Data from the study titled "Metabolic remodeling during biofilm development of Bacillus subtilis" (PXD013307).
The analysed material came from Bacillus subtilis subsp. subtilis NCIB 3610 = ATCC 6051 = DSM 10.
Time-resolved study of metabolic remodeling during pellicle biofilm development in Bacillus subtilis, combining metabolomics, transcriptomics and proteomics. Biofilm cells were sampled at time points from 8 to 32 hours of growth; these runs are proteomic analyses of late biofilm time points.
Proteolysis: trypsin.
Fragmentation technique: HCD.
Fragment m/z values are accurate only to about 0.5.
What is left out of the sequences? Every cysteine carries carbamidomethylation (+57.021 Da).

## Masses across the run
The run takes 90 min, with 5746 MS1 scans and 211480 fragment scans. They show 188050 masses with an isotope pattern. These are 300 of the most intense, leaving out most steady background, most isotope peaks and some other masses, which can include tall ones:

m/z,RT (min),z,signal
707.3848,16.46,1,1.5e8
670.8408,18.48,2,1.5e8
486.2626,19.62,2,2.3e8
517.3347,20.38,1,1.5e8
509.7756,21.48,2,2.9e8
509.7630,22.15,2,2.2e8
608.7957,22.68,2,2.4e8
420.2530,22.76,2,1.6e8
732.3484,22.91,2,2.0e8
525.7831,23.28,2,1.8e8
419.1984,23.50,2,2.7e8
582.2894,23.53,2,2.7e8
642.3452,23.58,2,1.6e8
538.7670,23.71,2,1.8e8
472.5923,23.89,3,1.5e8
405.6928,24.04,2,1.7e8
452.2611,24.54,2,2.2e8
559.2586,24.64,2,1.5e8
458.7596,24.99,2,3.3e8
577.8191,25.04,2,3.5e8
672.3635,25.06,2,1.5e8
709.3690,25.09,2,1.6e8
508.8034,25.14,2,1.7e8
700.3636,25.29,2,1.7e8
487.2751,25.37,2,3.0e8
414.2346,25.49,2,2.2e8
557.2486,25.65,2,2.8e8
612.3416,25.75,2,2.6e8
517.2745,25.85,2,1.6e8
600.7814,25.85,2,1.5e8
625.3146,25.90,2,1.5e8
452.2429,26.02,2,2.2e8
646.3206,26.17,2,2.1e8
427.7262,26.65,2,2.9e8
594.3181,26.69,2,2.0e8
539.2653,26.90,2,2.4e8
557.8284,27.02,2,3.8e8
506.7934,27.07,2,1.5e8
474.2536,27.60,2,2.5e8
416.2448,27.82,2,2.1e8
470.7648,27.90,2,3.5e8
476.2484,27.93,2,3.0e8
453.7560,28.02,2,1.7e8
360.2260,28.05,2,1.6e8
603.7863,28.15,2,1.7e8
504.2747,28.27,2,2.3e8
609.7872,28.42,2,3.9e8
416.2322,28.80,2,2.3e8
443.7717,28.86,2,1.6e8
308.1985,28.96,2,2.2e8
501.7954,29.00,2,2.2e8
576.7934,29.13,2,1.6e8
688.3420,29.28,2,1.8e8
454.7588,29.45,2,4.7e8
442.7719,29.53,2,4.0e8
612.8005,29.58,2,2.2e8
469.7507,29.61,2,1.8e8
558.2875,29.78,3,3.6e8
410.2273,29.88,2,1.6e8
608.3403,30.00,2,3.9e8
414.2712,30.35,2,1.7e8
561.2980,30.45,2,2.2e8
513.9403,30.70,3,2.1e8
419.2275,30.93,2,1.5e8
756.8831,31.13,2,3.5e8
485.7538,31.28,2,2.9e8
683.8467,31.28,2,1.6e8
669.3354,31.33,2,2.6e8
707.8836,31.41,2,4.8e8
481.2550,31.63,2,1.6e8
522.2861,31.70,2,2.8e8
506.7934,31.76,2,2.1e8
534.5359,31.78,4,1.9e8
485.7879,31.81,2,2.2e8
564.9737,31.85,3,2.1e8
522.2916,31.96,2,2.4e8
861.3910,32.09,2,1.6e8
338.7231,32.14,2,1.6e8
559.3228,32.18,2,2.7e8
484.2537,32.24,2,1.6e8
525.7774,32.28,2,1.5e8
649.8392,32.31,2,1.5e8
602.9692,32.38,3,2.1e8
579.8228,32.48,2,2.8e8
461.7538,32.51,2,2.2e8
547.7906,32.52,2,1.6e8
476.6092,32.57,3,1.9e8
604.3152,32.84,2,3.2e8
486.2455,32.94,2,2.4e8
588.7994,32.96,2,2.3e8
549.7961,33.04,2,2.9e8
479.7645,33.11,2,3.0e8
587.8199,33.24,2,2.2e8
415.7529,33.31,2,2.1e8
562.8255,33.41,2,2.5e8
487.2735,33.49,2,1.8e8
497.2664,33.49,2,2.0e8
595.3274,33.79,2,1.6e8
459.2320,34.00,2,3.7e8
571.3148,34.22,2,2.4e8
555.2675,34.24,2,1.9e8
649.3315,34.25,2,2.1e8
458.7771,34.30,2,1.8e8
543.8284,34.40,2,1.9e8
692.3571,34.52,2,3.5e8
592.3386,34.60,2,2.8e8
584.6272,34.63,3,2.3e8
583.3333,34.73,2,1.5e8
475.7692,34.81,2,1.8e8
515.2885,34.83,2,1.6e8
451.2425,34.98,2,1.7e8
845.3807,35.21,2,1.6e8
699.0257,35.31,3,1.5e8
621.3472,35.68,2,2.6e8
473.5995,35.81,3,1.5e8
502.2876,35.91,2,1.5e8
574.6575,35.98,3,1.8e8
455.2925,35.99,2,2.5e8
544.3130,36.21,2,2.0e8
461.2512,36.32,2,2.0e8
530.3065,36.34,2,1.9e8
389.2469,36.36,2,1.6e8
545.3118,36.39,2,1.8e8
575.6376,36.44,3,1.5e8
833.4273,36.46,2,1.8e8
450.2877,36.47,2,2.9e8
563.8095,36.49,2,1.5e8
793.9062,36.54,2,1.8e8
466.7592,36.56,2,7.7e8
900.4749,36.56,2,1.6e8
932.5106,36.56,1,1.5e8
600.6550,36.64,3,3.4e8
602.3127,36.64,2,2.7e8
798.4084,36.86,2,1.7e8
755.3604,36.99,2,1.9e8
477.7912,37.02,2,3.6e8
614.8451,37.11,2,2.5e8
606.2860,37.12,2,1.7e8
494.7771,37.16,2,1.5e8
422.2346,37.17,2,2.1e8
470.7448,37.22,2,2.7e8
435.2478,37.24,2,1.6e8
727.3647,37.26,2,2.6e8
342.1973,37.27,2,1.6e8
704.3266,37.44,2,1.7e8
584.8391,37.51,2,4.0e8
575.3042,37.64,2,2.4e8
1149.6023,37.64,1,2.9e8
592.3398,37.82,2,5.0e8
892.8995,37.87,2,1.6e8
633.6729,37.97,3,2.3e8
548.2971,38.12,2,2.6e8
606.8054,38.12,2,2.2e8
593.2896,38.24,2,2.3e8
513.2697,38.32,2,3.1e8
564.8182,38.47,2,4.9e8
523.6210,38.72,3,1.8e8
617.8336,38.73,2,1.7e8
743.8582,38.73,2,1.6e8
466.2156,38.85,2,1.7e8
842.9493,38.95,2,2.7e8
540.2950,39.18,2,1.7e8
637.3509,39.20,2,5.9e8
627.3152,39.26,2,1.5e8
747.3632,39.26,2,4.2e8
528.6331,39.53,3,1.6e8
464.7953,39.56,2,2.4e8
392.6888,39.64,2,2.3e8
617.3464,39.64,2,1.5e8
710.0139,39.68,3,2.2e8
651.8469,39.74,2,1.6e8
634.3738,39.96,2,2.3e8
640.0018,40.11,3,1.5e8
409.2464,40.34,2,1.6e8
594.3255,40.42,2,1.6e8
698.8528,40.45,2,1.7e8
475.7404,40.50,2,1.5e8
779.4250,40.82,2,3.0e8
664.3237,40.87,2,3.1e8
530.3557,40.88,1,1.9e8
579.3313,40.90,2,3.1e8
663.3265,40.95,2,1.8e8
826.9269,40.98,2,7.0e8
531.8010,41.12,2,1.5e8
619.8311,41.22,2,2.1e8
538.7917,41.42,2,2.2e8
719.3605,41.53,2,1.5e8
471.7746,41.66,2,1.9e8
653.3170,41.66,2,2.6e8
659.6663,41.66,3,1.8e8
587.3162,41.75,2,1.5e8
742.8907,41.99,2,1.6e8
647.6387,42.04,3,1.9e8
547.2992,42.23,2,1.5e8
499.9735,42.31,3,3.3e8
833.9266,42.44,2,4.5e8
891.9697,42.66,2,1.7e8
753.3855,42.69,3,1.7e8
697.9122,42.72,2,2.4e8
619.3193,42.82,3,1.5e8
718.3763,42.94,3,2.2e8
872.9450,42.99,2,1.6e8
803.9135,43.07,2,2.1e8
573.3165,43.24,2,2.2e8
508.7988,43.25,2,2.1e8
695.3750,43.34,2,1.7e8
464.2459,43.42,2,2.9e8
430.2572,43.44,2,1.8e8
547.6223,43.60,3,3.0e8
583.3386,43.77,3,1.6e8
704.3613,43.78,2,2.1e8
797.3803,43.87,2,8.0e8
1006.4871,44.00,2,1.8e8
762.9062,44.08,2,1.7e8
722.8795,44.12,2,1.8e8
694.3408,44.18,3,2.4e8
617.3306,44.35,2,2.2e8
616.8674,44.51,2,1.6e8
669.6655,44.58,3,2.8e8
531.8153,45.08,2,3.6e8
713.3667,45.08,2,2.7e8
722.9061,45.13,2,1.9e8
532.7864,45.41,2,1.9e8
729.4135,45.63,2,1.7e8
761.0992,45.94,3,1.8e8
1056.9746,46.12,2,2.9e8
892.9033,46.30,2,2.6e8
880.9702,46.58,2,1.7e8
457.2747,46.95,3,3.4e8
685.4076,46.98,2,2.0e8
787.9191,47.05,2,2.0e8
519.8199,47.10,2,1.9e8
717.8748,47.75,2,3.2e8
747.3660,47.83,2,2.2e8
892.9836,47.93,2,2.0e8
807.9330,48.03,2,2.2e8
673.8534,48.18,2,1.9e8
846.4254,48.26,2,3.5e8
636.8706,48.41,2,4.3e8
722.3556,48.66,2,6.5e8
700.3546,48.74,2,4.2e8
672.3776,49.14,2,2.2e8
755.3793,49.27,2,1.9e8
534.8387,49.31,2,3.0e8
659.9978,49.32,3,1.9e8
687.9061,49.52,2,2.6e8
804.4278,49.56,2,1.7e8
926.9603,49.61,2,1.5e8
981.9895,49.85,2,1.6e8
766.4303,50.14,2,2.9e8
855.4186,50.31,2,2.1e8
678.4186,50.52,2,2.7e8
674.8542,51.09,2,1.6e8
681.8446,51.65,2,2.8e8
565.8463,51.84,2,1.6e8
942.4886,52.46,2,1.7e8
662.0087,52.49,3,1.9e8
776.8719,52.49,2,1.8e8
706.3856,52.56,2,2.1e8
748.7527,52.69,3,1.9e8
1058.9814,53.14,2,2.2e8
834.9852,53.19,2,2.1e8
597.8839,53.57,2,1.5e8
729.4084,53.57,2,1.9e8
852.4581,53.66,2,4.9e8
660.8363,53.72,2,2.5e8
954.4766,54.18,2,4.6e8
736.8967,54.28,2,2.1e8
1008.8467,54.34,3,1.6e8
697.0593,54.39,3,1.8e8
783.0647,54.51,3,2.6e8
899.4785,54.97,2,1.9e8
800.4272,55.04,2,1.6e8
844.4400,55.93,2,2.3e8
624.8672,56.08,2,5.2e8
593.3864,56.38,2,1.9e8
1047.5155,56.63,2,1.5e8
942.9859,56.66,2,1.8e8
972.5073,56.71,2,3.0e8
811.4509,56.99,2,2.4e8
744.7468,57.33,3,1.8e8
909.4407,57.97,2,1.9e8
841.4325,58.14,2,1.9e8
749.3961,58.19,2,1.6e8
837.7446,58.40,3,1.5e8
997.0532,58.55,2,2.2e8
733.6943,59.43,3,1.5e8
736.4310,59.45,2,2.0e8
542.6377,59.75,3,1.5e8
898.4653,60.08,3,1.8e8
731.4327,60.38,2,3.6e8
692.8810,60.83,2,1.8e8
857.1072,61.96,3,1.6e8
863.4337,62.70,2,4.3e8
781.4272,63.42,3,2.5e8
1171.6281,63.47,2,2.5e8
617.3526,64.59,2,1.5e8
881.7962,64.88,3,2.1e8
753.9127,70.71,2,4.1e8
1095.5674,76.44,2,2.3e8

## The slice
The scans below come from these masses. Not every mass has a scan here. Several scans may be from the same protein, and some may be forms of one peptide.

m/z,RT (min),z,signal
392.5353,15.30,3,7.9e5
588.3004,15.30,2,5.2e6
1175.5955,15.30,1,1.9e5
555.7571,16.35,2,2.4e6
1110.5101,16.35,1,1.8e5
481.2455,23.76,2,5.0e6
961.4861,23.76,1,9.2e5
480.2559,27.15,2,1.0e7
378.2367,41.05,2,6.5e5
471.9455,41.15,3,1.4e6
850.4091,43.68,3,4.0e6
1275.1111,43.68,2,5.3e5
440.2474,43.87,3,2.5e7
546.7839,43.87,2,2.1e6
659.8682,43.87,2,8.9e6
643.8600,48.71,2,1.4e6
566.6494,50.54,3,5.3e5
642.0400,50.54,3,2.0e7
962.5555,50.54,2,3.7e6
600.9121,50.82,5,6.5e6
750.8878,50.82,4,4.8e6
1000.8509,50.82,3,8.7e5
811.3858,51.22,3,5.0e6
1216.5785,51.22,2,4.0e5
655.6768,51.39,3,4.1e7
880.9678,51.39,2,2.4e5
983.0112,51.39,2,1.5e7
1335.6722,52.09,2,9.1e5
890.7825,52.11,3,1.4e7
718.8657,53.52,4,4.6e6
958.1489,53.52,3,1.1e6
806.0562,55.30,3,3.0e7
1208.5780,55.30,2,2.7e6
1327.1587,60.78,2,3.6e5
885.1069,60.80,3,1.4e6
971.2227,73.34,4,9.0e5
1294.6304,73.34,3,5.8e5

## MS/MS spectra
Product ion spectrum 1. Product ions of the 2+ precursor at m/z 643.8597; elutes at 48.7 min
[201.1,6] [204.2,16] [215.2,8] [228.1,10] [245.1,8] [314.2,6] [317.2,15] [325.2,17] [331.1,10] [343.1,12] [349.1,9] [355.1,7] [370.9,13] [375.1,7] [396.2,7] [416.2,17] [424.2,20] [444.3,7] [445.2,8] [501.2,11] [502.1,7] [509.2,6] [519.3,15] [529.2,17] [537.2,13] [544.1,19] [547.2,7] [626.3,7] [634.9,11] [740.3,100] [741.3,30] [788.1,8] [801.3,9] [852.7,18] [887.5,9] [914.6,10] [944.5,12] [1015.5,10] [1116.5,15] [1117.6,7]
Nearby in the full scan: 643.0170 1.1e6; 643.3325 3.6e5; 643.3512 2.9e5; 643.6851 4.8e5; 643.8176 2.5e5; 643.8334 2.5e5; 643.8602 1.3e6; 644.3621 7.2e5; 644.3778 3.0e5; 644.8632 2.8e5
Matched peaks: {"740.3": "y8", "741.3": "y8+i", "544.1": "y6", "325.2": "b4-18", "529.2": "b6-18", "416.2": "y4", "204.2": "y2", "519.3": "a6", "317.2": "y3", "1116.5": "y12", "370.9": "y8(2+)", "343.1": "b4", "944.5": "y10", "634.9": "p-18(2+)", "228.1": "b3", "887.5": "y9", "444.3": "y9(2+)", "1117.6": "y12+i", "547.2": "b6"}
Best candidate: GLGN[Deamidated]GFPVGAVIGK, probability 0.98
Protein: Acetylornithine aminotransferase (argD, P36839)

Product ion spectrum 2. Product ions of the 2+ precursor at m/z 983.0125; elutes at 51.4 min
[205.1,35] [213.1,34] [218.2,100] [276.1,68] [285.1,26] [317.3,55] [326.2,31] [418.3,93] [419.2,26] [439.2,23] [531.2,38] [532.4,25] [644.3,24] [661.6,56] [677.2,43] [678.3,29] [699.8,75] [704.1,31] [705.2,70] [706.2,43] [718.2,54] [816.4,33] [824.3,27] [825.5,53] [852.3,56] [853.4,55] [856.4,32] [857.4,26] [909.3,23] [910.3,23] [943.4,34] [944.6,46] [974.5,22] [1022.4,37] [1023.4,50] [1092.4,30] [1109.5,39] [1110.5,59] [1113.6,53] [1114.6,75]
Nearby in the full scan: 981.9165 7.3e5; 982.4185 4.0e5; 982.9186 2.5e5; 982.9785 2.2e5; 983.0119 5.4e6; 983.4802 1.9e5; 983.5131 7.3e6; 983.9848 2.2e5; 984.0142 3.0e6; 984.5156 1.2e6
Matched peaks: {"218.2": "y2", "418.3": "y4", "705.2": "b6", "276.1": "b3", "852.3": "b7", "317.3": "y3", "1113.6": "y11", "1109.5": "b10", "531.2": "y5", "1022.4": "b9", "205.1": "b2", "943.4": "y9", "856.4": "y8", "824.3": "a7", "419.2": "y4+i", "644.3": "y6", "909.3": "b8", "439.2": "b4"}
Best candidate: GFAYEHFGLSPDIITVAK, probability 0.99
Protein: Acetylornithine aminotransferase (argD, P36839)

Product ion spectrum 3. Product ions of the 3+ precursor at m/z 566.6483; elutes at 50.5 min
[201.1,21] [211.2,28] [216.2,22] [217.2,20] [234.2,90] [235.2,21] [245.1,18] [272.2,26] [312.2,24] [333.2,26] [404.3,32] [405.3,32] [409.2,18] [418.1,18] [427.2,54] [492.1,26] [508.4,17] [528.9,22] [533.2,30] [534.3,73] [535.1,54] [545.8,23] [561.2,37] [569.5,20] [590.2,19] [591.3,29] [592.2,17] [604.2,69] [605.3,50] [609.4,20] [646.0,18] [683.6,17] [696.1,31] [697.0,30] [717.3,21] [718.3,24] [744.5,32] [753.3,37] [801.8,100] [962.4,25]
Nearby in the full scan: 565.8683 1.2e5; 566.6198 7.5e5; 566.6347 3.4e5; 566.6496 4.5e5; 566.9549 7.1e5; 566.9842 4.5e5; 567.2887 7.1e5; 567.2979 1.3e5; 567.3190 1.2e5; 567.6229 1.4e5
Matched peaks: {"234.2": "y2", "534.3": "y15(3+)", "604.2": "y6", "427.2": "b8(2+)", "404.3": "y4", "696.1": "y13(2+)", "533.2": "y5", "591.3": "b6-18", "333.2": "y3", "216.2": "y2-18", "717.3": "y7", "609.4": "b6", "409.2": "b4", "683.6": "b13(2+)", "508.4": "b5"}
Best candidate: PPLTVTKDEIAEAVSK, probability 0.99
Protein: Acetylornithine aminotransferase (argD, P36839)

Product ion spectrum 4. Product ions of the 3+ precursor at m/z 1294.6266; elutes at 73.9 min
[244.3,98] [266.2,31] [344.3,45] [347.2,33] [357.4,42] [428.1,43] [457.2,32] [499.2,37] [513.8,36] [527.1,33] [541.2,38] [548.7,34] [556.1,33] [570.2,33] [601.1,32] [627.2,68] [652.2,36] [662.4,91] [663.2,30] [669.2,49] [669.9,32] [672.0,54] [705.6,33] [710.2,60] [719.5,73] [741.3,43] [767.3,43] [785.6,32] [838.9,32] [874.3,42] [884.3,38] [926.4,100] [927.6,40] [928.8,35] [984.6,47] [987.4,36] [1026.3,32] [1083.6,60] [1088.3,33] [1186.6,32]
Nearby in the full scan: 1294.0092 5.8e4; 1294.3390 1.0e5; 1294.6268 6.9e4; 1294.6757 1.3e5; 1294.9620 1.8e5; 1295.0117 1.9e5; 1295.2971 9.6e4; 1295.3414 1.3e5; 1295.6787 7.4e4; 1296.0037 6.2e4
Matched peaks: {"926.4": "y8", "669.2": "y5", "927.6": "y8+i", "541.2": "y4", "1186.6": "y10"}
Best candidate: ALGEEGDIAAVMLETVQGEGGVNPASAEFLSAVQSFCK, probability 0.60 or other, probability 0.40
Protein: Acetylornithine aminotransferase (argD, P36839), if the peptide is right

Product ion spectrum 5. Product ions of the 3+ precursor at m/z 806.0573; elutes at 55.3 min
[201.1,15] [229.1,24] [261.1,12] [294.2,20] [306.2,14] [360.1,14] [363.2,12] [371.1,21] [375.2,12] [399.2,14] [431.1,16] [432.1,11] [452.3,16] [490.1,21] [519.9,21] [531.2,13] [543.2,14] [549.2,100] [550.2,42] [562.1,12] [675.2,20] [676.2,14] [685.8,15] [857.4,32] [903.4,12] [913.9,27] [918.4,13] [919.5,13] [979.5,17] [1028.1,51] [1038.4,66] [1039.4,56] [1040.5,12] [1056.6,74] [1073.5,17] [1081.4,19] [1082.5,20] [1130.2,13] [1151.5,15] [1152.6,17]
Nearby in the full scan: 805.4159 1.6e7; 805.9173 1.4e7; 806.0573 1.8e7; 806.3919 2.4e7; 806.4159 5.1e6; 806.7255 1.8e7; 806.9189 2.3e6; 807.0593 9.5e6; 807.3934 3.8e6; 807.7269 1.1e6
Matched peaks: {"549.2": "y5", "1038.4": "y9", "550.2": "y5+i", "913.9": "y16(2+)", "519.9": "y9(2+)", "294.2": "y2", "452.3": "y4", "1151.5": "y10", "306.2": "b3", "531.2": "y5-18", "363.2": "b4"}
Best candidate: TGFGPMLGGFHYLPYNDPSAFK, probability 0.90
Protein: Acetylornithine aminotransferase (argD, P36839)

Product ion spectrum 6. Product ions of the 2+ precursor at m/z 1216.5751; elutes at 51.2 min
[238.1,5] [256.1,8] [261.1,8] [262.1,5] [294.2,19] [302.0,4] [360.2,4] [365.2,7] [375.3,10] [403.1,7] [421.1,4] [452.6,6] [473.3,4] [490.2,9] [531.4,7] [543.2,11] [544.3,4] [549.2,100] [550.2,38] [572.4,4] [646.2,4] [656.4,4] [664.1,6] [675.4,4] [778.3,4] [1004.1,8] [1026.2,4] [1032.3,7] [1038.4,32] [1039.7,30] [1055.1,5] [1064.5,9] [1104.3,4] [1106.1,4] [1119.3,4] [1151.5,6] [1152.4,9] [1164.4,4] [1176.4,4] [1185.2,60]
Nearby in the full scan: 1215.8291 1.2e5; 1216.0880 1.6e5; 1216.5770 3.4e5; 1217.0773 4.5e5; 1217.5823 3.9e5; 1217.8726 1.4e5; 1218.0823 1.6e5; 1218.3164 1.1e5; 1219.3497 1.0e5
Relative to scan 5, the neutral mass is about 15.99 Da heavier. The peaks in common include that scan's y2, y5, y9 and y10.
Matched peaks: {"549.2": "y5", "550.2": "y5+i", "1038.4": "y9", "294.2": "y2", "365.2": "y3", "531.4": "y5-18", "664.1": "y6", "1151.5": "y10", "646.2": "y6-18", "778.3": "y7"}
Best candidate: TGFGPM[Oxidation]LGGFHYLPYNDPSAFK, probability 0.90
Protein: Acetylornithine aminotransferase (argD, P36839)

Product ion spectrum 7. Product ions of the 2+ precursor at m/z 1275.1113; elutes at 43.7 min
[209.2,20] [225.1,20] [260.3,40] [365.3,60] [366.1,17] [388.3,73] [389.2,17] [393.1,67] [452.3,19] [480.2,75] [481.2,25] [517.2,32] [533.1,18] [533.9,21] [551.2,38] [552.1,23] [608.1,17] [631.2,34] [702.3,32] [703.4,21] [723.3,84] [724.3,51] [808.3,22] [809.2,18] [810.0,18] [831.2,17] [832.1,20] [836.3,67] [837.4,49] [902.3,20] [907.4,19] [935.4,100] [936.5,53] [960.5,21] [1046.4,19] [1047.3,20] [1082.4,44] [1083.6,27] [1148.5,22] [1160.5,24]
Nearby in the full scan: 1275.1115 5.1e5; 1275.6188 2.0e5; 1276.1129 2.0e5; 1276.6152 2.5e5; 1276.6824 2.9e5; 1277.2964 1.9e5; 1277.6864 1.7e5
Matched peaks: {"935.4": "b10", "723.3": "b8", "480.2": "b5", "388.3": "y4", "393.1": "b4", "836.3": "b9", "936.5": "b10+i", "724.3": "b8+i", "1082.4": "b11", "260.3": "y2", "551.2": "b6", "631.2": "y6", "702.3": "y7", "517.2": "y5", "481.2": "b5+i", "1160.5": "y12", "808.3": "a9 or y15(2+)", "902.3": "y9", "452.3": "a5", "1046.4": "y11", "907.4": "a10", "533.1": "b6-18", "831.2": "y8", "608.1": "b7", "389.2": "y4+i"}
Best candidate: LAAHSAGDLVFFCNSGAEANEGAIK, probability 0.99
Protein: Acetylornithine aminotransferase (argD, P36839)

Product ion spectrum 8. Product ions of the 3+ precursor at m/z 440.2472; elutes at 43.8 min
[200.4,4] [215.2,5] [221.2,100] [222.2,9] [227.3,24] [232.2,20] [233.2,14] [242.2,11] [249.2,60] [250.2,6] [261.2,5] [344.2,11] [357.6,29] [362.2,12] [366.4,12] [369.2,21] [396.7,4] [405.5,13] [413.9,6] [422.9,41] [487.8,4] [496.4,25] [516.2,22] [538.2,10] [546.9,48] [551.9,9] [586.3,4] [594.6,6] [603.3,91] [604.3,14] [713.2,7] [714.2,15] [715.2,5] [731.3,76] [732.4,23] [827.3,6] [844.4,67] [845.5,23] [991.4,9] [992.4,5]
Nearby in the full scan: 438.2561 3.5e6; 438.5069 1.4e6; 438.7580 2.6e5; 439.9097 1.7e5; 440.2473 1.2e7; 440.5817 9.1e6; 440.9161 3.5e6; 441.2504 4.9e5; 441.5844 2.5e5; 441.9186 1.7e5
Matched peaks: {"603.3": "y5 or y10(2+)", "731.3": "y6", "844.4": "y7", "546.9": "y9(2+)", "422.9": "y7(2+)", "496.4": "y8(2+)", "227.3": "b2", "732.4": "y6+i", "845.5": "y7+i", "516.2": "y4", "369.2": "y3", "232.2": "y2", "714.2": "y6-17", "366.4": "y6(2+)", "991.4": "y8", "413.9": "y7-18(2+)", "827.3": "y7-17", "215.2": "y2-17", "992.4": "y8+i", "715.2": "y6-17+i", "586.3": "y5-17"}
Best candidate: IITFLQSFHGR, probability 0.99
Protein: Acetylornithine aminotransferase (argD, P36839)

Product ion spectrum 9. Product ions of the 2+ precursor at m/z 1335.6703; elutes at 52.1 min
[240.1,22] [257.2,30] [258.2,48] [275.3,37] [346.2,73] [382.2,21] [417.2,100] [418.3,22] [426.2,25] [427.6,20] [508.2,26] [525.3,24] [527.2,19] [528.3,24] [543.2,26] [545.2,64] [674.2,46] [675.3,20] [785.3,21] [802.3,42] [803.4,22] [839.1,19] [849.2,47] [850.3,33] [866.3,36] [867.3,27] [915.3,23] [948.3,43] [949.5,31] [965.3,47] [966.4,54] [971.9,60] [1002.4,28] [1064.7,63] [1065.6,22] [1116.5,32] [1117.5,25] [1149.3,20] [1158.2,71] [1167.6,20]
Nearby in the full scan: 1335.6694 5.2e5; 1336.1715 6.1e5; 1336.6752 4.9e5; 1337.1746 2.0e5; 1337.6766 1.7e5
Matched peaks: {"417.2": "y4", "346.2": "y3", "545.2": "y5", "1064.7": "y18(2+)", "971.9": "y17(2+)", "849.2": "b7-17", "965.3": "b8", "674.2": "y6", "948.3": "b8-17", "802.3": "y7", "275.3": "y2", "866.3": "b7", "850.3": "b7-17+i", "1116.5": "y10", "1002.4": "y9", "543.2": "b5", "1117.5": "y10+i", "426.2": "b4-18", "528.3": "y5-17", "525.3": "b5-18", "915.3": "y8", "803.4": "y7+i", "418.3": "y4+i", "785.3": "y7-17", "675.3": "y6+i", "527.2": "y5-18"}
Best candidate: QLDSVWHVSNLFQNSLQEQAAQK, probability 0.99
Protein: Acetylornithine aminotransferase (argD, P36839)

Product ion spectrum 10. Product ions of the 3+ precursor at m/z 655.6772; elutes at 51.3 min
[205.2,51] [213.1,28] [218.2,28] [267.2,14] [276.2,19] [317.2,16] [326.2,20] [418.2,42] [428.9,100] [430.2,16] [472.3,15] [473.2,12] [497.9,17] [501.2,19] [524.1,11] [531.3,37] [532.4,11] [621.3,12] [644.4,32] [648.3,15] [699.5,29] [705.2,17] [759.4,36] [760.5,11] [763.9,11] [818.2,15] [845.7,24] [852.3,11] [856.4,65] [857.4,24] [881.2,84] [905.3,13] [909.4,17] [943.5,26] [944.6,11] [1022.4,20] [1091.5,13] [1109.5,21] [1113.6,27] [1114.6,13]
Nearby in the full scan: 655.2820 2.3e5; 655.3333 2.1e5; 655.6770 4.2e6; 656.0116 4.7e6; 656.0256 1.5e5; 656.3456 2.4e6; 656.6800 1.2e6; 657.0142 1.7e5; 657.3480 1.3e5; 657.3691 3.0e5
Same neutral mass as scan 2, at another charge and at about the same time. Shared peaks include that scan's y2, y3, y4, y5, y6, y8, y9 and y11.
Matched peaks: {"428.9": "y8(2+)", "881.2": "y16(2+)", "856.4": "y8", "205.2": "b2", "418.2": "y4", "531.3": "y5", "759.4": "y7", "644.4": "y6", "699.5": "y13(2+)", "218.2": "y2", "1113.6": "y11", "943.5": "y9", "845.7": "y15(2+)", "857.4": "y8+i", "1109.5": "b10", "1022.4": "b9", "276.2": "b3", "705.2": "b6", "909.4": "b8", "317.2": "y3", "472.3": "y9(2+)", "1114.6": "y11+i", "1091.5": "b10-18", "763.9": "y14(2+)", "532.4": "y5+i", "852.3": "b7", "944.6": "y9+i", "760.5": "y7+i"}
Best candidate: GFAYEHFGLSPDIITVAK, probability 0.99
Protein: Acetylornithine aminotransferase (argD, P36839)

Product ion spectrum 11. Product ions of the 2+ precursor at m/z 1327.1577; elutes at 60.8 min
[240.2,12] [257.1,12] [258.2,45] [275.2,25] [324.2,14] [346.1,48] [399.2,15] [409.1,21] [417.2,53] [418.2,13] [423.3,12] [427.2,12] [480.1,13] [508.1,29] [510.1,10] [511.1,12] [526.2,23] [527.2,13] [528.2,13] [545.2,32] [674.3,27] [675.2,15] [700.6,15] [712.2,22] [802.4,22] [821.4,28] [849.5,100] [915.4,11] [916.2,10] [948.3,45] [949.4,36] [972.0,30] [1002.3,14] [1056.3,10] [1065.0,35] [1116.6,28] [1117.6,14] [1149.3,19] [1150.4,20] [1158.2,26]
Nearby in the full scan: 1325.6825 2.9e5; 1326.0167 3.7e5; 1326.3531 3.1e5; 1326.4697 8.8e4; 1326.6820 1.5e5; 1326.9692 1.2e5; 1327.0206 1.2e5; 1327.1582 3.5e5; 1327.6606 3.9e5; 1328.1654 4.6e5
Relative to scan 9, this peptide measures about 17.03 Da lighter. Shared peaks include scan 9's y4, y5, y6, y7, y8, y9, y10 and y18(2+). Shifted by that mass: scan 9's b5 to 526.2, b7 to 849.5, b8 to 948.3.
Matched peaks: {"849.5": "b7", "417.2": "y4", "346.1": "y3", "948.3": "b8", "1065.0": "y18(2+)", "545.2": "y5", "508.1": "b5-18", "1116.6": "y10", "821.4": "a7", "674.3": "y6", "275.2": "y2", "526.2": "b5", "712.2": "b6", "802.4": "y7", "409.1": "b4-18", "1149.3": "b10", "675.2": "y6+i", "399.2": "y4-18 or a4", "1117.6": "y10+i", "1002.3": "y9", "418.2": "y4+i", "257.1": "y2-18", "427.2": "b4", "915.4": "y8"}
Best candidate: [Gln->pyro-Glu]-QLDSVWHVSNLFQNSLQEQAAQK, probability 0.99
Protein: Acetylornithine aminotransferase (argD, P36839)

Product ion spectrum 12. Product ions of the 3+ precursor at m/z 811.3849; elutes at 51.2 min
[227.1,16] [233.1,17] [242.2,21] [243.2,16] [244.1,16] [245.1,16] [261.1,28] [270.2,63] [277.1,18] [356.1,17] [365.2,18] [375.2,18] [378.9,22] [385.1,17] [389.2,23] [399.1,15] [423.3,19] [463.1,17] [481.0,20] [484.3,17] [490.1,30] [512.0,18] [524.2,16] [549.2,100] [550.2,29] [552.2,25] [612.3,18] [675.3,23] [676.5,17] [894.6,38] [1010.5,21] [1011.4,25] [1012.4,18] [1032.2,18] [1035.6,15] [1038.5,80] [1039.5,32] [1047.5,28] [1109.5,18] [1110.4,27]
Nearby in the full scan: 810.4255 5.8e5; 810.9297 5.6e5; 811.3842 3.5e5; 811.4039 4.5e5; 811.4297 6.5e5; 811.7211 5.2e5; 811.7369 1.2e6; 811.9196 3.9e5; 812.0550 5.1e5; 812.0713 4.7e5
The same neutral mass as scan 6, in a different charge state and at about the same time. Shared peaks include that scan's y3, y5 and y9.
Matched peaks: {"549.2": "y5", "1038.5": "y9", "1039.5": "y9+i", "550.2": "y5+i", "365.2": "y3", "277.1": "y2-17", "1035.6": "y18(2+)"}
Best candidate: TGFGPM[Oxidation]LGGFHYLPYNDPSAFK, probability 0.90
Protein: Acetylornithine aminotransferase (argD, P36839)

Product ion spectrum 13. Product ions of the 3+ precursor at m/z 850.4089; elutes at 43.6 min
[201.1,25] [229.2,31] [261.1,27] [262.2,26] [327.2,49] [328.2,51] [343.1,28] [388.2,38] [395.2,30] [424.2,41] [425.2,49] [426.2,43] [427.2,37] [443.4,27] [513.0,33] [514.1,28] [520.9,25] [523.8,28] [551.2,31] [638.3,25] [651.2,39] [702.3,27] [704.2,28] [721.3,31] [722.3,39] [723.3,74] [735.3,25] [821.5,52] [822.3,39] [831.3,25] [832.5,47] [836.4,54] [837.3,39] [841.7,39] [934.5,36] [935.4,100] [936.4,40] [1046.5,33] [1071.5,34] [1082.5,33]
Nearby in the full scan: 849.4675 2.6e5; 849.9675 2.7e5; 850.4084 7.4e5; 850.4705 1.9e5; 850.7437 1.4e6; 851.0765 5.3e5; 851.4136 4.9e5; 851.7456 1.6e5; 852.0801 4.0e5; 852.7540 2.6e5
The same neutral mass as scan 7, at another charge and at about the same time. The peaks in common include that scan's b8, b9, b10, b11, y4, y7, y8 and y11.
Matched peaks: {"935.4": "b10", "723.3": "b8", "836.4": "b9", "936.4": "b10+i", "388.2": "y4", "1082.5": "b11", "1046.5": "y11", "551.2": "b6", "523.8": "y11(2+)", "702.3": "y7", "831.3": "y8"}
Best candidate: LAAHSAGDLVFFCNSGAEANEGAIK, probability 0.90
Protein: Acetylornithine aminotransferase (argD, P36839)

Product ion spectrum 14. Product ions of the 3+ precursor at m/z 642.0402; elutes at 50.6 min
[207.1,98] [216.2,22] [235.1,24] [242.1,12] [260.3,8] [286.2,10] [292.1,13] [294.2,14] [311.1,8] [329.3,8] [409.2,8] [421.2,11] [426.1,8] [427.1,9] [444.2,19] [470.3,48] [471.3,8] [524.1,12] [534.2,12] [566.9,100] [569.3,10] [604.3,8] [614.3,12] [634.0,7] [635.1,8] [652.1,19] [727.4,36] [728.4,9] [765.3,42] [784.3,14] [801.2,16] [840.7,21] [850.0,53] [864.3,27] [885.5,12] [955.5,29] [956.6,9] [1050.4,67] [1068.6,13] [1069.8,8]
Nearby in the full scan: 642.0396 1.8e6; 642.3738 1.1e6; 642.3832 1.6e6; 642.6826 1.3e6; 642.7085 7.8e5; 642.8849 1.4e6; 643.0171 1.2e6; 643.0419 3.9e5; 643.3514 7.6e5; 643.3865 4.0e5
Matched peaks: {"566.9": "y16(3+)", "216.2": "y2-18", "840.7": "y16-18(2+)", "652.1": "b12-18(2+)", "801.2": "y15(2+)", "534.2": "b5", "421.2": "b4", "604.3": "y6"}
Best candidate: LLPPLTVTKDEIAEAVSK, probability 0.90
Protein: Acetylornithine aminotransferase (argD, P36839)

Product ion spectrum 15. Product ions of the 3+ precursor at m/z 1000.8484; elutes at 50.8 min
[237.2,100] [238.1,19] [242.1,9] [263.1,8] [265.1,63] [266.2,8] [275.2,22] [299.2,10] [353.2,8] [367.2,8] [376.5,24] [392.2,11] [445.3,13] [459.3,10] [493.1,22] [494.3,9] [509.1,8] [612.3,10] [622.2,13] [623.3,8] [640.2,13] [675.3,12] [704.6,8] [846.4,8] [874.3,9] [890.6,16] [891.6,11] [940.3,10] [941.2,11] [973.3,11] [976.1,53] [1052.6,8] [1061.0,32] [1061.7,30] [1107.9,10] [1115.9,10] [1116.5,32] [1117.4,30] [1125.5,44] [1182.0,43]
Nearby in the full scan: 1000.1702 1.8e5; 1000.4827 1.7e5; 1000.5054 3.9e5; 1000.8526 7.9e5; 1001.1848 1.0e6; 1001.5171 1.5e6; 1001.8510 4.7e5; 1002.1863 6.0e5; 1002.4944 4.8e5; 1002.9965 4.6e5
Matched peaks: {"237.2": "a2", "265.1": "b2", "1061.0": "y20(2+)", "275.2": "y2", "493.1": "b4", "890.6": "y16(2+)", "622.2": "b5-18", "640.2": "b5", "445.3": "y4", "675.3": "y6", "940.3": "y17(2+)", "612.3": "a5", "494.3": "b4+i"}
Best candidate: TYLDFIQGIAVSNLGHCHEAVTEAVKK, probability 0.90
Protein: Acetylornithine aminotransferase (argD, P36839)

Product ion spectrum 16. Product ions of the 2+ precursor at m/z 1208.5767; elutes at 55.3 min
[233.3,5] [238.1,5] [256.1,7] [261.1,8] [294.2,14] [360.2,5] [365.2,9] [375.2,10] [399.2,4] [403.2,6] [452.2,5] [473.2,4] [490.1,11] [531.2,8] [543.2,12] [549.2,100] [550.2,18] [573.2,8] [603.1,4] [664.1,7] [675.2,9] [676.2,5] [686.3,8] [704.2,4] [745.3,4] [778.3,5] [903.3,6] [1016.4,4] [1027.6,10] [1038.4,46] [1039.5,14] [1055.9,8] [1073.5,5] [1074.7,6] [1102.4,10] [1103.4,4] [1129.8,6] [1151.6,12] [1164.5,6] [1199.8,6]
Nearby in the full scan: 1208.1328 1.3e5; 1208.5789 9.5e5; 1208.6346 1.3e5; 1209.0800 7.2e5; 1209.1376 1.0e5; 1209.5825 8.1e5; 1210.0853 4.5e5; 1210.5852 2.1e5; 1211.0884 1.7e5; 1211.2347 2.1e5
The same neutral mass as scan 5, in a different charge state and at about the same time. Recurring here: scan 5's y2, y4, y5, y9 and y10.
Matched peaks: {"549.2": "y5", "1038.4": "y9", "550.2": "y5+i", "1039.5": "y9+i", "294.2": "y2", "1151.6": "y10", "1027.6": "y18(2+)", "1102.4": "b11", "365.2": "y3", "686.3": "b7-18", "573.2": "b6-18", "1055.9": "y19(2+)", "531.2": "y5-18", "664.1": "y6", "452.2": "y4", "778.3": "y7", "704.2": "b7", "1103.4": "b11+i"}
Best candidate: TGFGPMLGGFHYLPYNDPSAFK, probability 0.99
Protein: Acetylornithine aminotransferase (argD, P36839)

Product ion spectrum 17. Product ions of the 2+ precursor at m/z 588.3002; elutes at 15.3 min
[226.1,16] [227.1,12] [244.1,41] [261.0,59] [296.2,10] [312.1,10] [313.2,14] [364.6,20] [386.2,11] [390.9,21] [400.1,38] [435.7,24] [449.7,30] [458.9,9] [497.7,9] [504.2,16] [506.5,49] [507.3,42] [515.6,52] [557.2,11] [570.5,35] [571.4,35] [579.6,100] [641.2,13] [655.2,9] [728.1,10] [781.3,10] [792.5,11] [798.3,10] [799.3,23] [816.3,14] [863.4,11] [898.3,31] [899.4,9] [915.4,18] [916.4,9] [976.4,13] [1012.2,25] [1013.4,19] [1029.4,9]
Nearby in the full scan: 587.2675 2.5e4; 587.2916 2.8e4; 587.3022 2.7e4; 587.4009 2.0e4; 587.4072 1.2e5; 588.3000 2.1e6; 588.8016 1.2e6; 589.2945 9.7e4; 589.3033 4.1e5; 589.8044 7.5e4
Matched peaks: {"579.6": "p-18(2+)", "261.0": "y2", "898.3": "b9-17", "799.3": "b8-17", "915.4": "b9", "504.2": "b5-17", "313.2": "b3", "816.3": "b8", "641.2": "b6-17", "976.4": "y9", "863.4": "y8", "296.2": "b3-17", "798.3": "b8-18", "899.4": "b9-17+i", "655.2": "y6", "916.4": "b9+i", "1029.4": "b10"}
Best candidate: QAIAHHSAVNQ, probability 0.99
Protein: Acetylornithine aminotransferase (argD, P36839)

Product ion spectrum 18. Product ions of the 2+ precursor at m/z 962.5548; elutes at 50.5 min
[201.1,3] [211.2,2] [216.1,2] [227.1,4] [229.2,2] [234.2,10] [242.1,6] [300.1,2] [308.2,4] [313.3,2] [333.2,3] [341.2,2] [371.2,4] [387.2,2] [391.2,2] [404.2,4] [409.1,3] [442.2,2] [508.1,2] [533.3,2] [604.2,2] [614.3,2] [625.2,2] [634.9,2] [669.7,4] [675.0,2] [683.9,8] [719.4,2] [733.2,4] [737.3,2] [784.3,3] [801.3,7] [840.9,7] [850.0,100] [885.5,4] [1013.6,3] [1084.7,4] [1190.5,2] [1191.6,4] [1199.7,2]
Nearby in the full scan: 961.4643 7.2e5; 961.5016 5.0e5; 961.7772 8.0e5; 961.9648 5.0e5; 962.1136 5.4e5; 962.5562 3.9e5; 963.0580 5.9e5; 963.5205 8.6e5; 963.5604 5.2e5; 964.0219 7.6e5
Relative to scan 3, the neutral mass is about 226.17 Da heavier. The two peak together, so the shorter may have broken off the longer in the ion source. Recurring here: scan 3's y2, y3, y4, y5 and y6.
Matched peaks: {"850.0": "y16(2+)", "234.2": "y2", "404.2": "y4", "227.1": "b2", "333.2": "y3", "604.2": "y6", "387.2": "y4-17", "533.3": "y5"}
Best candidate: LLPPLTVTKDEIAEAVSK, probability 0.90
Protein: Acetylornithine aminotransferase (argD, P36839)

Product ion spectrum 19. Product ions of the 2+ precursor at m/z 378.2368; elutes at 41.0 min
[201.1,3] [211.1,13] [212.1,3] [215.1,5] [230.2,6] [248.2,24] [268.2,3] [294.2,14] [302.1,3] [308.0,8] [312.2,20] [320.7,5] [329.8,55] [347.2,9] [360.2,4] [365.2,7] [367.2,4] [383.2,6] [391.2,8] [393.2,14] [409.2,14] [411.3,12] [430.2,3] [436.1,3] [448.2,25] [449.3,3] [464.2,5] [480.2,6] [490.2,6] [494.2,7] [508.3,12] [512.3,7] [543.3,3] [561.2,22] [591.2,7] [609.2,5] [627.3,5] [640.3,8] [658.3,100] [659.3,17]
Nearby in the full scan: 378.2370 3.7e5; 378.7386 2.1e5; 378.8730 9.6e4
Relative to scan 3, this peptide measures about 942.46 Da lighter. Recurring here: that scan's b4, b5 and b6.
Matched peaks: {"658.3": "y6", "329.8": "y6(2+)", "448.2": "y4", "248.2": "y2", "561.2": "y5", "659.3": "y6+i", "409.2": "b4", "508.3": "b5", "347.2": "y3", "640.3": "y6-18", "308.0": "b3", "391.2": "b4-18", "591.2": "b6-18", "230.2": "y2-18", "490.2": "b5-18", "609.2": "b6", "449.3": "y4+i", "430.2": "y4-18", "543.3": "y5-18"}
Best candidate: PPLTVTK, probability 0.99
Protein: Acetylornithine aminotransferase (argD, P36839)

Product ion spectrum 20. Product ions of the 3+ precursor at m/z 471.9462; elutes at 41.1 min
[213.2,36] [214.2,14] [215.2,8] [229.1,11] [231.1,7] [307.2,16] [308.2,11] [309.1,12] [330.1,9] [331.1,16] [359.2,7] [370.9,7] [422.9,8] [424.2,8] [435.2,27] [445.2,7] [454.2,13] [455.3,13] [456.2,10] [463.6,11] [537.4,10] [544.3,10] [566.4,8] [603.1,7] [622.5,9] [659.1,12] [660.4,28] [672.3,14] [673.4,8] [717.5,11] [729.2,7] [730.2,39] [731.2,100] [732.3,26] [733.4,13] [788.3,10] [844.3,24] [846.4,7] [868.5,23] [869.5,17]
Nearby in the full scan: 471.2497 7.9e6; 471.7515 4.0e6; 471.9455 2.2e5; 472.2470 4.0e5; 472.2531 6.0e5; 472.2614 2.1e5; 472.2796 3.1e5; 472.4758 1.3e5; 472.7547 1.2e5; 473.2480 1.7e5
Matched peaks: {"868.5": "y9", "672.3": "y7", "544.3": "y5", "622.5": "y13(2+)", "673.4": "y7+i", "445.2": "y4"}
Best candidate: GLGNGFPVGAVIGKK, probability 0.90
Protein: Acetylornithine aminotransferase (argD, P36839)

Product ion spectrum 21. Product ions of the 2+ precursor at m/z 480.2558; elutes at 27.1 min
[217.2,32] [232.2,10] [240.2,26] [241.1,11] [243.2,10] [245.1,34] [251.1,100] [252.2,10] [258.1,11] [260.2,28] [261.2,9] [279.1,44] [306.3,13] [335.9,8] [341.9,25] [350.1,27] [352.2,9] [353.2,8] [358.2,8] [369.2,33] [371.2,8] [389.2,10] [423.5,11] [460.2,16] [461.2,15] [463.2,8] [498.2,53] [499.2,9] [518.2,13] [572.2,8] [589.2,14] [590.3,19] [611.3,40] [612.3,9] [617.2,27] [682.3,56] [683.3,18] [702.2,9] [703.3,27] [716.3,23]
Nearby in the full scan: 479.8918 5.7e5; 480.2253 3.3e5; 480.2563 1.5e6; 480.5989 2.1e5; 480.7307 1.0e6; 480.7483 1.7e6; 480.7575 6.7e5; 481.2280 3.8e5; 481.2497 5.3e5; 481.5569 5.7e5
Matched peaks: {"682.3": "b6-18", "611.3": "b5-18", "260.2": "y2", "683.3": "b6-18+i", "460.2": "y4", "589.2": "y5", "258.1": "b2", "612.3": "b5-18+i", "702.2": "y6", "371.2": "b3", "572.2": "y5-17"}
Best candidate: EQIEEALK, probability 0.45 or EQLEAELK, probability 0.35 or other, probability 0.20
More than one peptide fits the precursor and some of the fragments.

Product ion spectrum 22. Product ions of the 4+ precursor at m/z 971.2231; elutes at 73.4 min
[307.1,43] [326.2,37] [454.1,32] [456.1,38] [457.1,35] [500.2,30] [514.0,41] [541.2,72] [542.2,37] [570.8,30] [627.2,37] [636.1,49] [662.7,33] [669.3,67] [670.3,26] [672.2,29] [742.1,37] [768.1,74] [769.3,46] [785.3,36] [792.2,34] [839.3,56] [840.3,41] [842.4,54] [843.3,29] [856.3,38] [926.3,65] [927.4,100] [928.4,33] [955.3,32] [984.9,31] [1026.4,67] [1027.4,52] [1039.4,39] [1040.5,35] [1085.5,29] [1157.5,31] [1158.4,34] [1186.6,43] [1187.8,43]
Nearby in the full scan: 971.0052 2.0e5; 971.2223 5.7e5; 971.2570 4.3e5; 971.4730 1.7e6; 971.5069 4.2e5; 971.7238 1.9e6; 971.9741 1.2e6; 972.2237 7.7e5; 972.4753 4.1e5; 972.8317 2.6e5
Matched peaks: {"927.4": "b10", "541.2": "y4", "1026.4": "b11", "669.3": "y5", "926.3": "y8", "839.3": "y7", "1027.4": "b11+i", "1186.6": "y10", "307.1": "y2", "1039.4": "y9", "856.3": "b9", "785.3": "b8", "928.4": "b10+i", "454.1": "y3", "984.9": "y19(2+)", "1157.5": "b12", "500.2": "b5", "672.2": "b7", "670.3": "y5+i"}
Best candidate: ALGEEGDIAAVMLETVQGEGGVNPASAEFLSAVQSFCK, probability 0.90
Protein: Acetylornithine aminotransferase (argD, P36839)

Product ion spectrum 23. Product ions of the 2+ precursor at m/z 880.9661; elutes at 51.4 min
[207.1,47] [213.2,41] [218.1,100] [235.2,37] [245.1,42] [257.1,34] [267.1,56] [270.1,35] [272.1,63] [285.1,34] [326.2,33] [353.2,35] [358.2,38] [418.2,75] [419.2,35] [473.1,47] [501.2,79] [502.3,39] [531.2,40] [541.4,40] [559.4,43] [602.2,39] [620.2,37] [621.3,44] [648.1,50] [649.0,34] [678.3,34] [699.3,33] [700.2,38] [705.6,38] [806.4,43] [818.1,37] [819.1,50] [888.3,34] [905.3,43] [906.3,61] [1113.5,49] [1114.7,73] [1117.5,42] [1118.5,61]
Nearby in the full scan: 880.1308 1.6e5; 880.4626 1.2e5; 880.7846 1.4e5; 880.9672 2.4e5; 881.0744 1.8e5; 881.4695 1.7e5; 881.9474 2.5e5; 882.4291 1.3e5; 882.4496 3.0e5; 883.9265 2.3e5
Compared with scan 10, the neutral mass is about 204.09 Da lighter. The peaks in common include scan 10's y2, y4, y5, y11 and y13(2+). Moved by the same mass: that scan's b6 to 501.2 (b4 here), b7 to 648.1 (b5 here), b10 to 905.3 (b8 here).
Matched peaks: {"218.1": "y2", "501.2": "b4", "418.2": "y4", "648.1": "b5", "1113.5": "y11", "207.1": "a2", "905.3": "b8", "1117.5": "b10", "531.2": "y5", "235.2": "b2", "699.3": "y13(2+)"}
Best candidate: AYEHFGLSPDIITVAK, probability 0.99
Protein: Acetylornithine aminotransferase (argD, P36839)

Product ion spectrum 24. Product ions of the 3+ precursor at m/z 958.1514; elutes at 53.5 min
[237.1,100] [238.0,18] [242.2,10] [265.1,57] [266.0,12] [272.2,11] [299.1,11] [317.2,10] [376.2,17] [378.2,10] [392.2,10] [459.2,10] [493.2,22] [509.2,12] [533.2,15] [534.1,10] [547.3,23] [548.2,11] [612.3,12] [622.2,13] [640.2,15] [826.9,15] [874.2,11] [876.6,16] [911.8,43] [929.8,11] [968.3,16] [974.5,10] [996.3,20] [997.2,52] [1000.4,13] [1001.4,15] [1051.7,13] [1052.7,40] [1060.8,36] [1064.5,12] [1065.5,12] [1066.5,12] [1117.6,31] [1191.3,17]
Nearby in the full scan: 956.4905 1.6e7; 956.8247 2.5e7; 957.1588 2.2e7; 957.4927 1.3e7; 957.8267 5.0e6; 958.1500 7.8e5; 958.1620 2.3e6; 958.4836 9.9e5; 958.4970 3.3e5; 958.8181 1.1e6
Relative to scan 15, this peptide measures about 128.09 Da lighter. The peaks in common include scan 15's b2, b4 and b5. Moved by the same mass: that scan's y4 to 317.2 (y3 here), y6 to 547.3 (y5 here).
Matched peaks: {"237.1": "a2", "265.1": "b2", "911.8": "y17(2+)", "1060.8": "y20(2+)", "1117.6": "y21(2+)", "547.3": "y5", "493.2": "b4", "996.3": "y19(2+)", "968.3": "y18(2+)", "640.2": "b5", "1051.7": "b9 or y20-18(2+)", "622.2": "b5-18", "612.3": "a5", "299.1": "y3-18", "378.2": "b3", "317.2": "y3"}
Best candidate: TYLDFIQGIAVSNLGHCHEAVTEAVK, probability 0.90
Protein: Acetylornithine aminotransferase (argD, P36839)

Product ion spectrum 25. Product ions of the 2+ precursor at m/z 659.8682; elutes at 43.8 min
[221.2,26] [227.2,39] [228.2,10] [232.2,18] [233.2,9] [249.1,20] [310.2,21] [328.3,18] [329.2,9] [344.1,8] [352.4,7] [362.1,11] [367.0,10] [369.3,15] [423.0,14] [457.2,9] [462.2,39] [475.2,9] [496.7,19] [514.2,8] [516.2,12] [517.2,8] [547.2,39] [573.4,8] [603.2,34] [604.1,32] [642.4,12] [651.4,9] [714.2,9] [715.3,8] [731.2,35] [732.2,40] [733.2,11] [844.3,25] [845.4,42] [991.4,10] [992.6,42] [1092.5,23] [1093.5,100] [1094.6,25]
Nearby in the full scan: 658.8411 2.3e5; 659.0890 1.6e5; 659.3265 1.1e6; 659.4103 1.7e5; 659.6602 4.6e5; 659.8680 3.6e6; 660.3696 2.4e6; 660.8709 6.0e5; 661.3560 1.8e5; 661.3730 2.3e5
Same neutral mass as scan 8, in a different charge state and at about the same time. Shared peaks include scan 8's y2, y3, y4, y6, y7, y7(2+), y8 and y9(2+).
Matched peaks: {"227.2": "b2", "547.2": "y9(2+)", "731.2": "y6", "603.2": "y5", "844.3": "y7", "1092.5": "y9", "310.2": "b3-18", "232.2": "y2", "328.3": "b3", "369.3": "y3", "423.0": "y7(2+)", "516.2": "y4", "991.4": "y8", "457.2": "b4-18", "475.2": "b4", "714.2": "y6-17"}
Best candidate: IITFLQSFHGR, probability 0.99
Protein: Acetylornithine aminotransferase (argD, P36839)

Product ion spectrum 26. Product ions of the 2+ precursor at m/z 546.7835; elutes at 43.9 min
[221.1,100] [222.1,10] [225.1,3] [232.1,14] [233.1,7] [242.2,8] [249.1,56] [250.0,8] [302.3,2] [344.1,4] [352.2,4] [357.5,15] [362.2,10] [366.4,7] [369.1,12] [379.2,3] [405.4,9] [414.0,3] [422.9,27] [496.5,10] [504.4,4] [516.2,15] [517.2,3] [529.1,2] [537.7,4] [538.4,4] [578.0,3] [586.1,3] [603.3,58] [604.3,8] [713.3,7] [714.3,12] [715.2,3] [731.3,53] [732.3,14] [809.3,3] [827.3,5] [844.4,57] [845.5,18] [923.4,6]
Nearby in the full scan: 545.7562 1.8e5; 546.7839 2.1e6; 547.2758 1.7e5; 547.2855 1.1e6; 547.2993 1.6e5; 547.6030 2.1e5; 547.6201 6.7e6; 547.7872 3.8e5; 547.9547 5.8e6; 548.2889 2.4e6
Compared with scan 8, the neutral mass is about 226.17 Da lighter. The two peak together, so the shorter may have broken off the longer in the ion source. Recurring here: scan 8's y2, y3, y4, y6, y6(2+), y7, y7(2+) and y8(2+).
Matched peaks: {"221.1": "a2", "603.3": "y5", "844.4": "y7", "249.1": "b2", "731.3": "y6", "422.9": "y7(2+)", "845.5": "y7+i", "516.2": "y4", "732.3": "y6+i", "232.1": "y2", "369.1": "y3", "714.3": "y6-17", "496.5": "y8(2+)", "362.2": "b3", "604.3": "y5+i", "366.4": "y6(2+)", "713.3": "y6-18", "827.3": "y7-17", "352.2": "y3-17", "537.7": "p-18(2+)", "344.1": "b3-18", "715.2": "y6-17+i", "586.1": "y5-17", "517.2": "y4+i", "302.3": "y5(2+)"}
Best candidate: TFLQSFHGR, probability 0.99
Protein: Acetylornithine aminotransferase (argD, P36839)

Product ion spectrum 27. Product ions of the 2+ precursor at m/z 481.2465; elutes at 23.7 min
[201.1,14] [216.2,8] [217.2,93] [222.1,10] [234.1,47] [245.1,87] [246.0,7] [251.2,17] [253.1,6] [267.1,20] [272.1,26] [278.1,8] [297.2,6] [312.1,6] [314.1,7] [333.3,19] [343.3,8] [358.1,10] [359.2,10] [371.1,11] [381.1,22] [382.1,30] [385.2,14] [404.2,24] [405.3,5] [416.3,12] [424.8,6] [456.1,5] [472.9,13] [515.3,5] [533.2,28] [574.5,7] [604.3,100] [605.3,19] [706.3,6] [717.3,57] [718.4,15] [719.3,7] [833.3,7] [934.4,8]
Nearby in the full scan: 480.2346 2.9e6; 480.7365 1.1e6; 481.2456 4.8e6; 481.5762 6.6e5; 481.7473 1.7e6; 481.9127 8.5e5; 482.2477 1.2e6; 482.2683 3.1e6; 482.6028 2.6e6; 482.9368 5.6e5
Relative to scan 3, the neutral mass is about 736.44 Da lighter. The peaks in common include scan 3's y2, y3, y4, y5, y6 and y7.
Matched peaks: {"604.3": "y6", "217.2": "a2", "245.1": "b2", "717.3": "y7", "234.1": "y2", "533.2": "y5", "404.2": "y4", "267.1": "y5(2+)", "605.3": "y6+i", "333.3": "y3", "718.4": "y7+i", "358.1": "b3", "216.2": "y2-18", "405.3": "y4+i", "515.3": "y5-18"}
Best candidate: DEIAEAVSK, probability 0.99
Protein: Acetylornithine aminotransferase (argD, P36839)

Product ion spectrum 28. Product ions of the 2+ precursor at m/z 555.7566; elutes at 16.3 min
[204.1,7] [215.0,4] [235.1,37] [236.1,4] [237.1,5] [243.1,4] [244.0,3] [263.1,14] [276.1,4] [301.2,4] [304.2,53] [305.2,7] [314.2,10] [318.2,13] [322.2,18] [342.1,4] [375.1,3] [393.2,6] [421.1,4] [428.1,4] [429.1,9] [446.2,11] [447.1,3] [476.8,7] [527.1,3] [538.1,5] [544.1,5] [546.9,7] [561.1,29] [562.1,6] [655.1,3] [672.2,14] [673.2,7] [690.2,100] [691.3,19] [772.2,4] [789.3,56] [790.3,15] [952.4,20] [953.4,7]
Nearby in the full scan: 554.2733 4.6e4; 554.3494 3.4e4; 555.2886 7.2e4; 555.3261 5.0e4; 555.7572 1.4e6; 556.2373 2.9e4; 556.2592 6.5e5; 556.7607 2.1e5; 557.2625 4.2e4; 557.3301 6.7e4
Matched peaks: {"690.2": "y6", "789.3": "y7", "304.2": "b3-18", "561.1": "y5", "952.4": "y8", "691.3": "y6+i", "322.2": "b3", "790.3": "y7+i", "672.2": "y6-18", "318.2": "y3", "446.2": "y4", "429.1": "y4-17", "476.8": "y8(2+)", "953.4": "y8+i", "546.9": "p-18(2+)", "204.1": "y2", "562.1": "y5+i", "393.2": "a4", "544.1": "y5-17", "301.2": "y3-17", "421.1": "b4", "428.1": "y4-18", "447.1": "y4+i"}
Best candidate: GTYVEDQNGK, probability 0.99
Protein: Acetylornithine aminotransferase (argD, P36839)

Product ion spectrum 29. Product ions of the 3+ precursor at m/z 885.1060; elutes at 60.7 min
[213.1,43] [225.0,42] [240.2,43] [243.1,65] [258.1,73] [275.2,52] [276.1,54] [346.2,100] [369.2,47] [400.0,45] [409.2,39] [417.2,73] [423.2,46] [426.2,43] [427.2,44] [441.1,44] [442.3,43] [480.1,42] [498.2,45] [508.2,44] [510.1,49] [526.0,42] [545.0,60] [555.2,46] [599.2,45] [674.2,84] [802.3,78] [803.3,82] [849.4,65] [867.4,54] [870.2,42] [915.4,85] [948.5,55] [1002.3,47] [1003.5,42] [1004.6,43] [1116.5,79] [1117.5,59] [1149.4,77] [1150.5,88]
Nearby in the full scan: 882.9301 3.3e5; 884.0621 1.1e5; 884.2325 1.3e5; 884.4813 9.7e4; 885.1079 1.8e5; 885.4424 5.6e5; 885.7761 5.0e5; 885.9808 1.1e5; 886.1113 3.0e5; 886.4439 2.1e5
The same neutral mass as scan 11, at another charge and at about the same time. The peaks in common include that scan's y3, y4, y5, y6, y7, y8, y9 and y10.
Matched peaks: {"346.2": "y3", "915.4": "y8", "674.2": "y6", "1116.5": "y10", "802.3": "y7", "1149.4": "b10", "417.2": "y4", "849.4": "b7", "545.0": "y5", "1117.5": "y10+i", "948.5": "b8", "275.2": "y2", "1002.3": "y9", "427.2": "b4", "526.0": "b5", "225.0": "b2", "870.2": "b15(2+)"}
Best candidate: [Gln->pyro-Glu]-QLDSVWHVSNLFQNSLQEQAAQK, probability 0.99
Protein: Acetylornithine aminotransferase (argD, P36839)

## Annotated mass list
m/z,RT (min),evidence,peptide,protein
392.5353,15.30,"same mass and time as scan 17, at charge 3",QAIAHHSAVNQ,argD
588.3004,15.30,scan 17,QAIAHHSAVNQ,argD
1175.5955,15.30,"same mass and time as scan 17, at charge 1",QAIAHHSAVNQ,argD
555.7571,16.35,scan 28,GTYVEDQNGK,argD
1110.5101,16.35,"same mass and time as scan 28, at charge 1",GTYVEDQNGK,argD
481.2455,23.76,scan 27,DEIAEAVSK,argD
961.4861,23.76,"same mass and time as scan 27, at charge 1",DEIAEAVSK,argD
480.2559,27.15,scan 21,EQIEEALK (only a guess),-
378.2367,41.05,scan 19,PPLTVTK,argD
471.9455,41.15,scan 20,GLGNGFPVGAVIGKK,argD
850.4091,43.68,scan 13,LAAHSAGDLVFFCNSGAEANEGAIK,argD
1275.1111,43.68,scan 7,LAAHSAGDLVFFCNSGAEANEGAIK,argD
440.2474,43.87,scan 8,IITFLQSFHGR,argD
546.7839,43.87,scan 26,TFLQSFHGR,argD
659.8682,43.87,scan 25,IITFLQSFHGR,argD
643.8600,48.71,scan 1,GLGN[Deamidated]GFPVGAVIGK,argD
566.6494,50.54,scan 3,PPLTVTKDEIAEAVSK,argD
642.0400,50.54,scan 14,LLPPLTVTKDEIAEAVSK,argD
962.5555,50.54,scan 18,LLPPLTVTKDEIAEAVSK,argD
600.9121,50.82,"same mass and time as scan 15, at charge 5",TYLDFIQGIAVSNLGHCHEAVTEAVKK,argD
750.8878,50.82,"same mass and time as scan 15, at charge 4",TYLDFIQGIAVSNLGHCHEAVTEAVKK,argD
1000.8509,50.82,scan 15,TYLDFIQGIAVSNLGHCHEAVTEAVKK,argD
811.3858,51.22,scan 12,TGFGPM[Oxidation]LGGFHYLPYNDPSAFK,argD
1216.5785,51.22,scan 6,TGFGPM[Oxidation]LGGFHYLPYNDPSAFK,argD
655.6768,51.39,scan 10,GFAYEHFGLSPDIITVAK,argD
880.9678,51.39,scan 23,AYEHFGLSPDIITVAK,argD
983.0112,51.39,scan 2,GFAYEHFGLSPDIITVAK,argD
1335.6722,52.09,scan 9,QLDSVWHVSNLFQNSLQEQAAQK,argD
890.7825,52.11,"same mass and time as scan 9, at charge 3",QLDSVWHVSNLFQNSLQEQAAQK,argD
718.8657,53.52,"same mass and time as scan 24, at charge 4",TYLDFIQGIAVSNLGHCHEAVTEAVK,argD
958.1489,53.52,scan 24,TYLDFIQGIAVSNLGHCHEAVTEAVK,argD
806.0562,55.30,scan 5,TGFGPMLGGFHYLPYNDPSAFK,argD
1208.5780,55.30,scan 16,TGFGPMLGGFHYLPYNDPSAFK,argD
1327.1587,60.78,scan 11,[Gln->pyro-Glu]-QLDSVWHVSNLFQNSLQEQAAQK,argD
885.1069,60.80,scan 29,[Gln->pyro-Glu]-QLDSVWHVSNLFQNSLQEQAAQK,argD
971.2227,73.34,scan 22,ALGEEGDIAAVMLETVQGEGGVNPASAEFLSAVQSFCK,argD
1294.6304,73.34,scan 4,ALGEEGDIAAVMLETVQGEGGVNPASAEFLSAVQSFCK (uncertain),"argD, if the peptide is right"

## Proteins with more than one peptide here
- Scans 1, 2, 3, 5, 6, 7, 8, 9, 10, 11, 12, 13, 14, 15, 16, 17, 18, 19, 20, 22, 23, 24, 25, 26, 27, 28 and 29: 18 peptides of Acetylornithine aminotransferase (argD, P36839). These scans cover residues 20-104, 115-125, 140-199, 220-252, 355-372 and 375-385 of its 385 residues. Scan 4 may belong here too.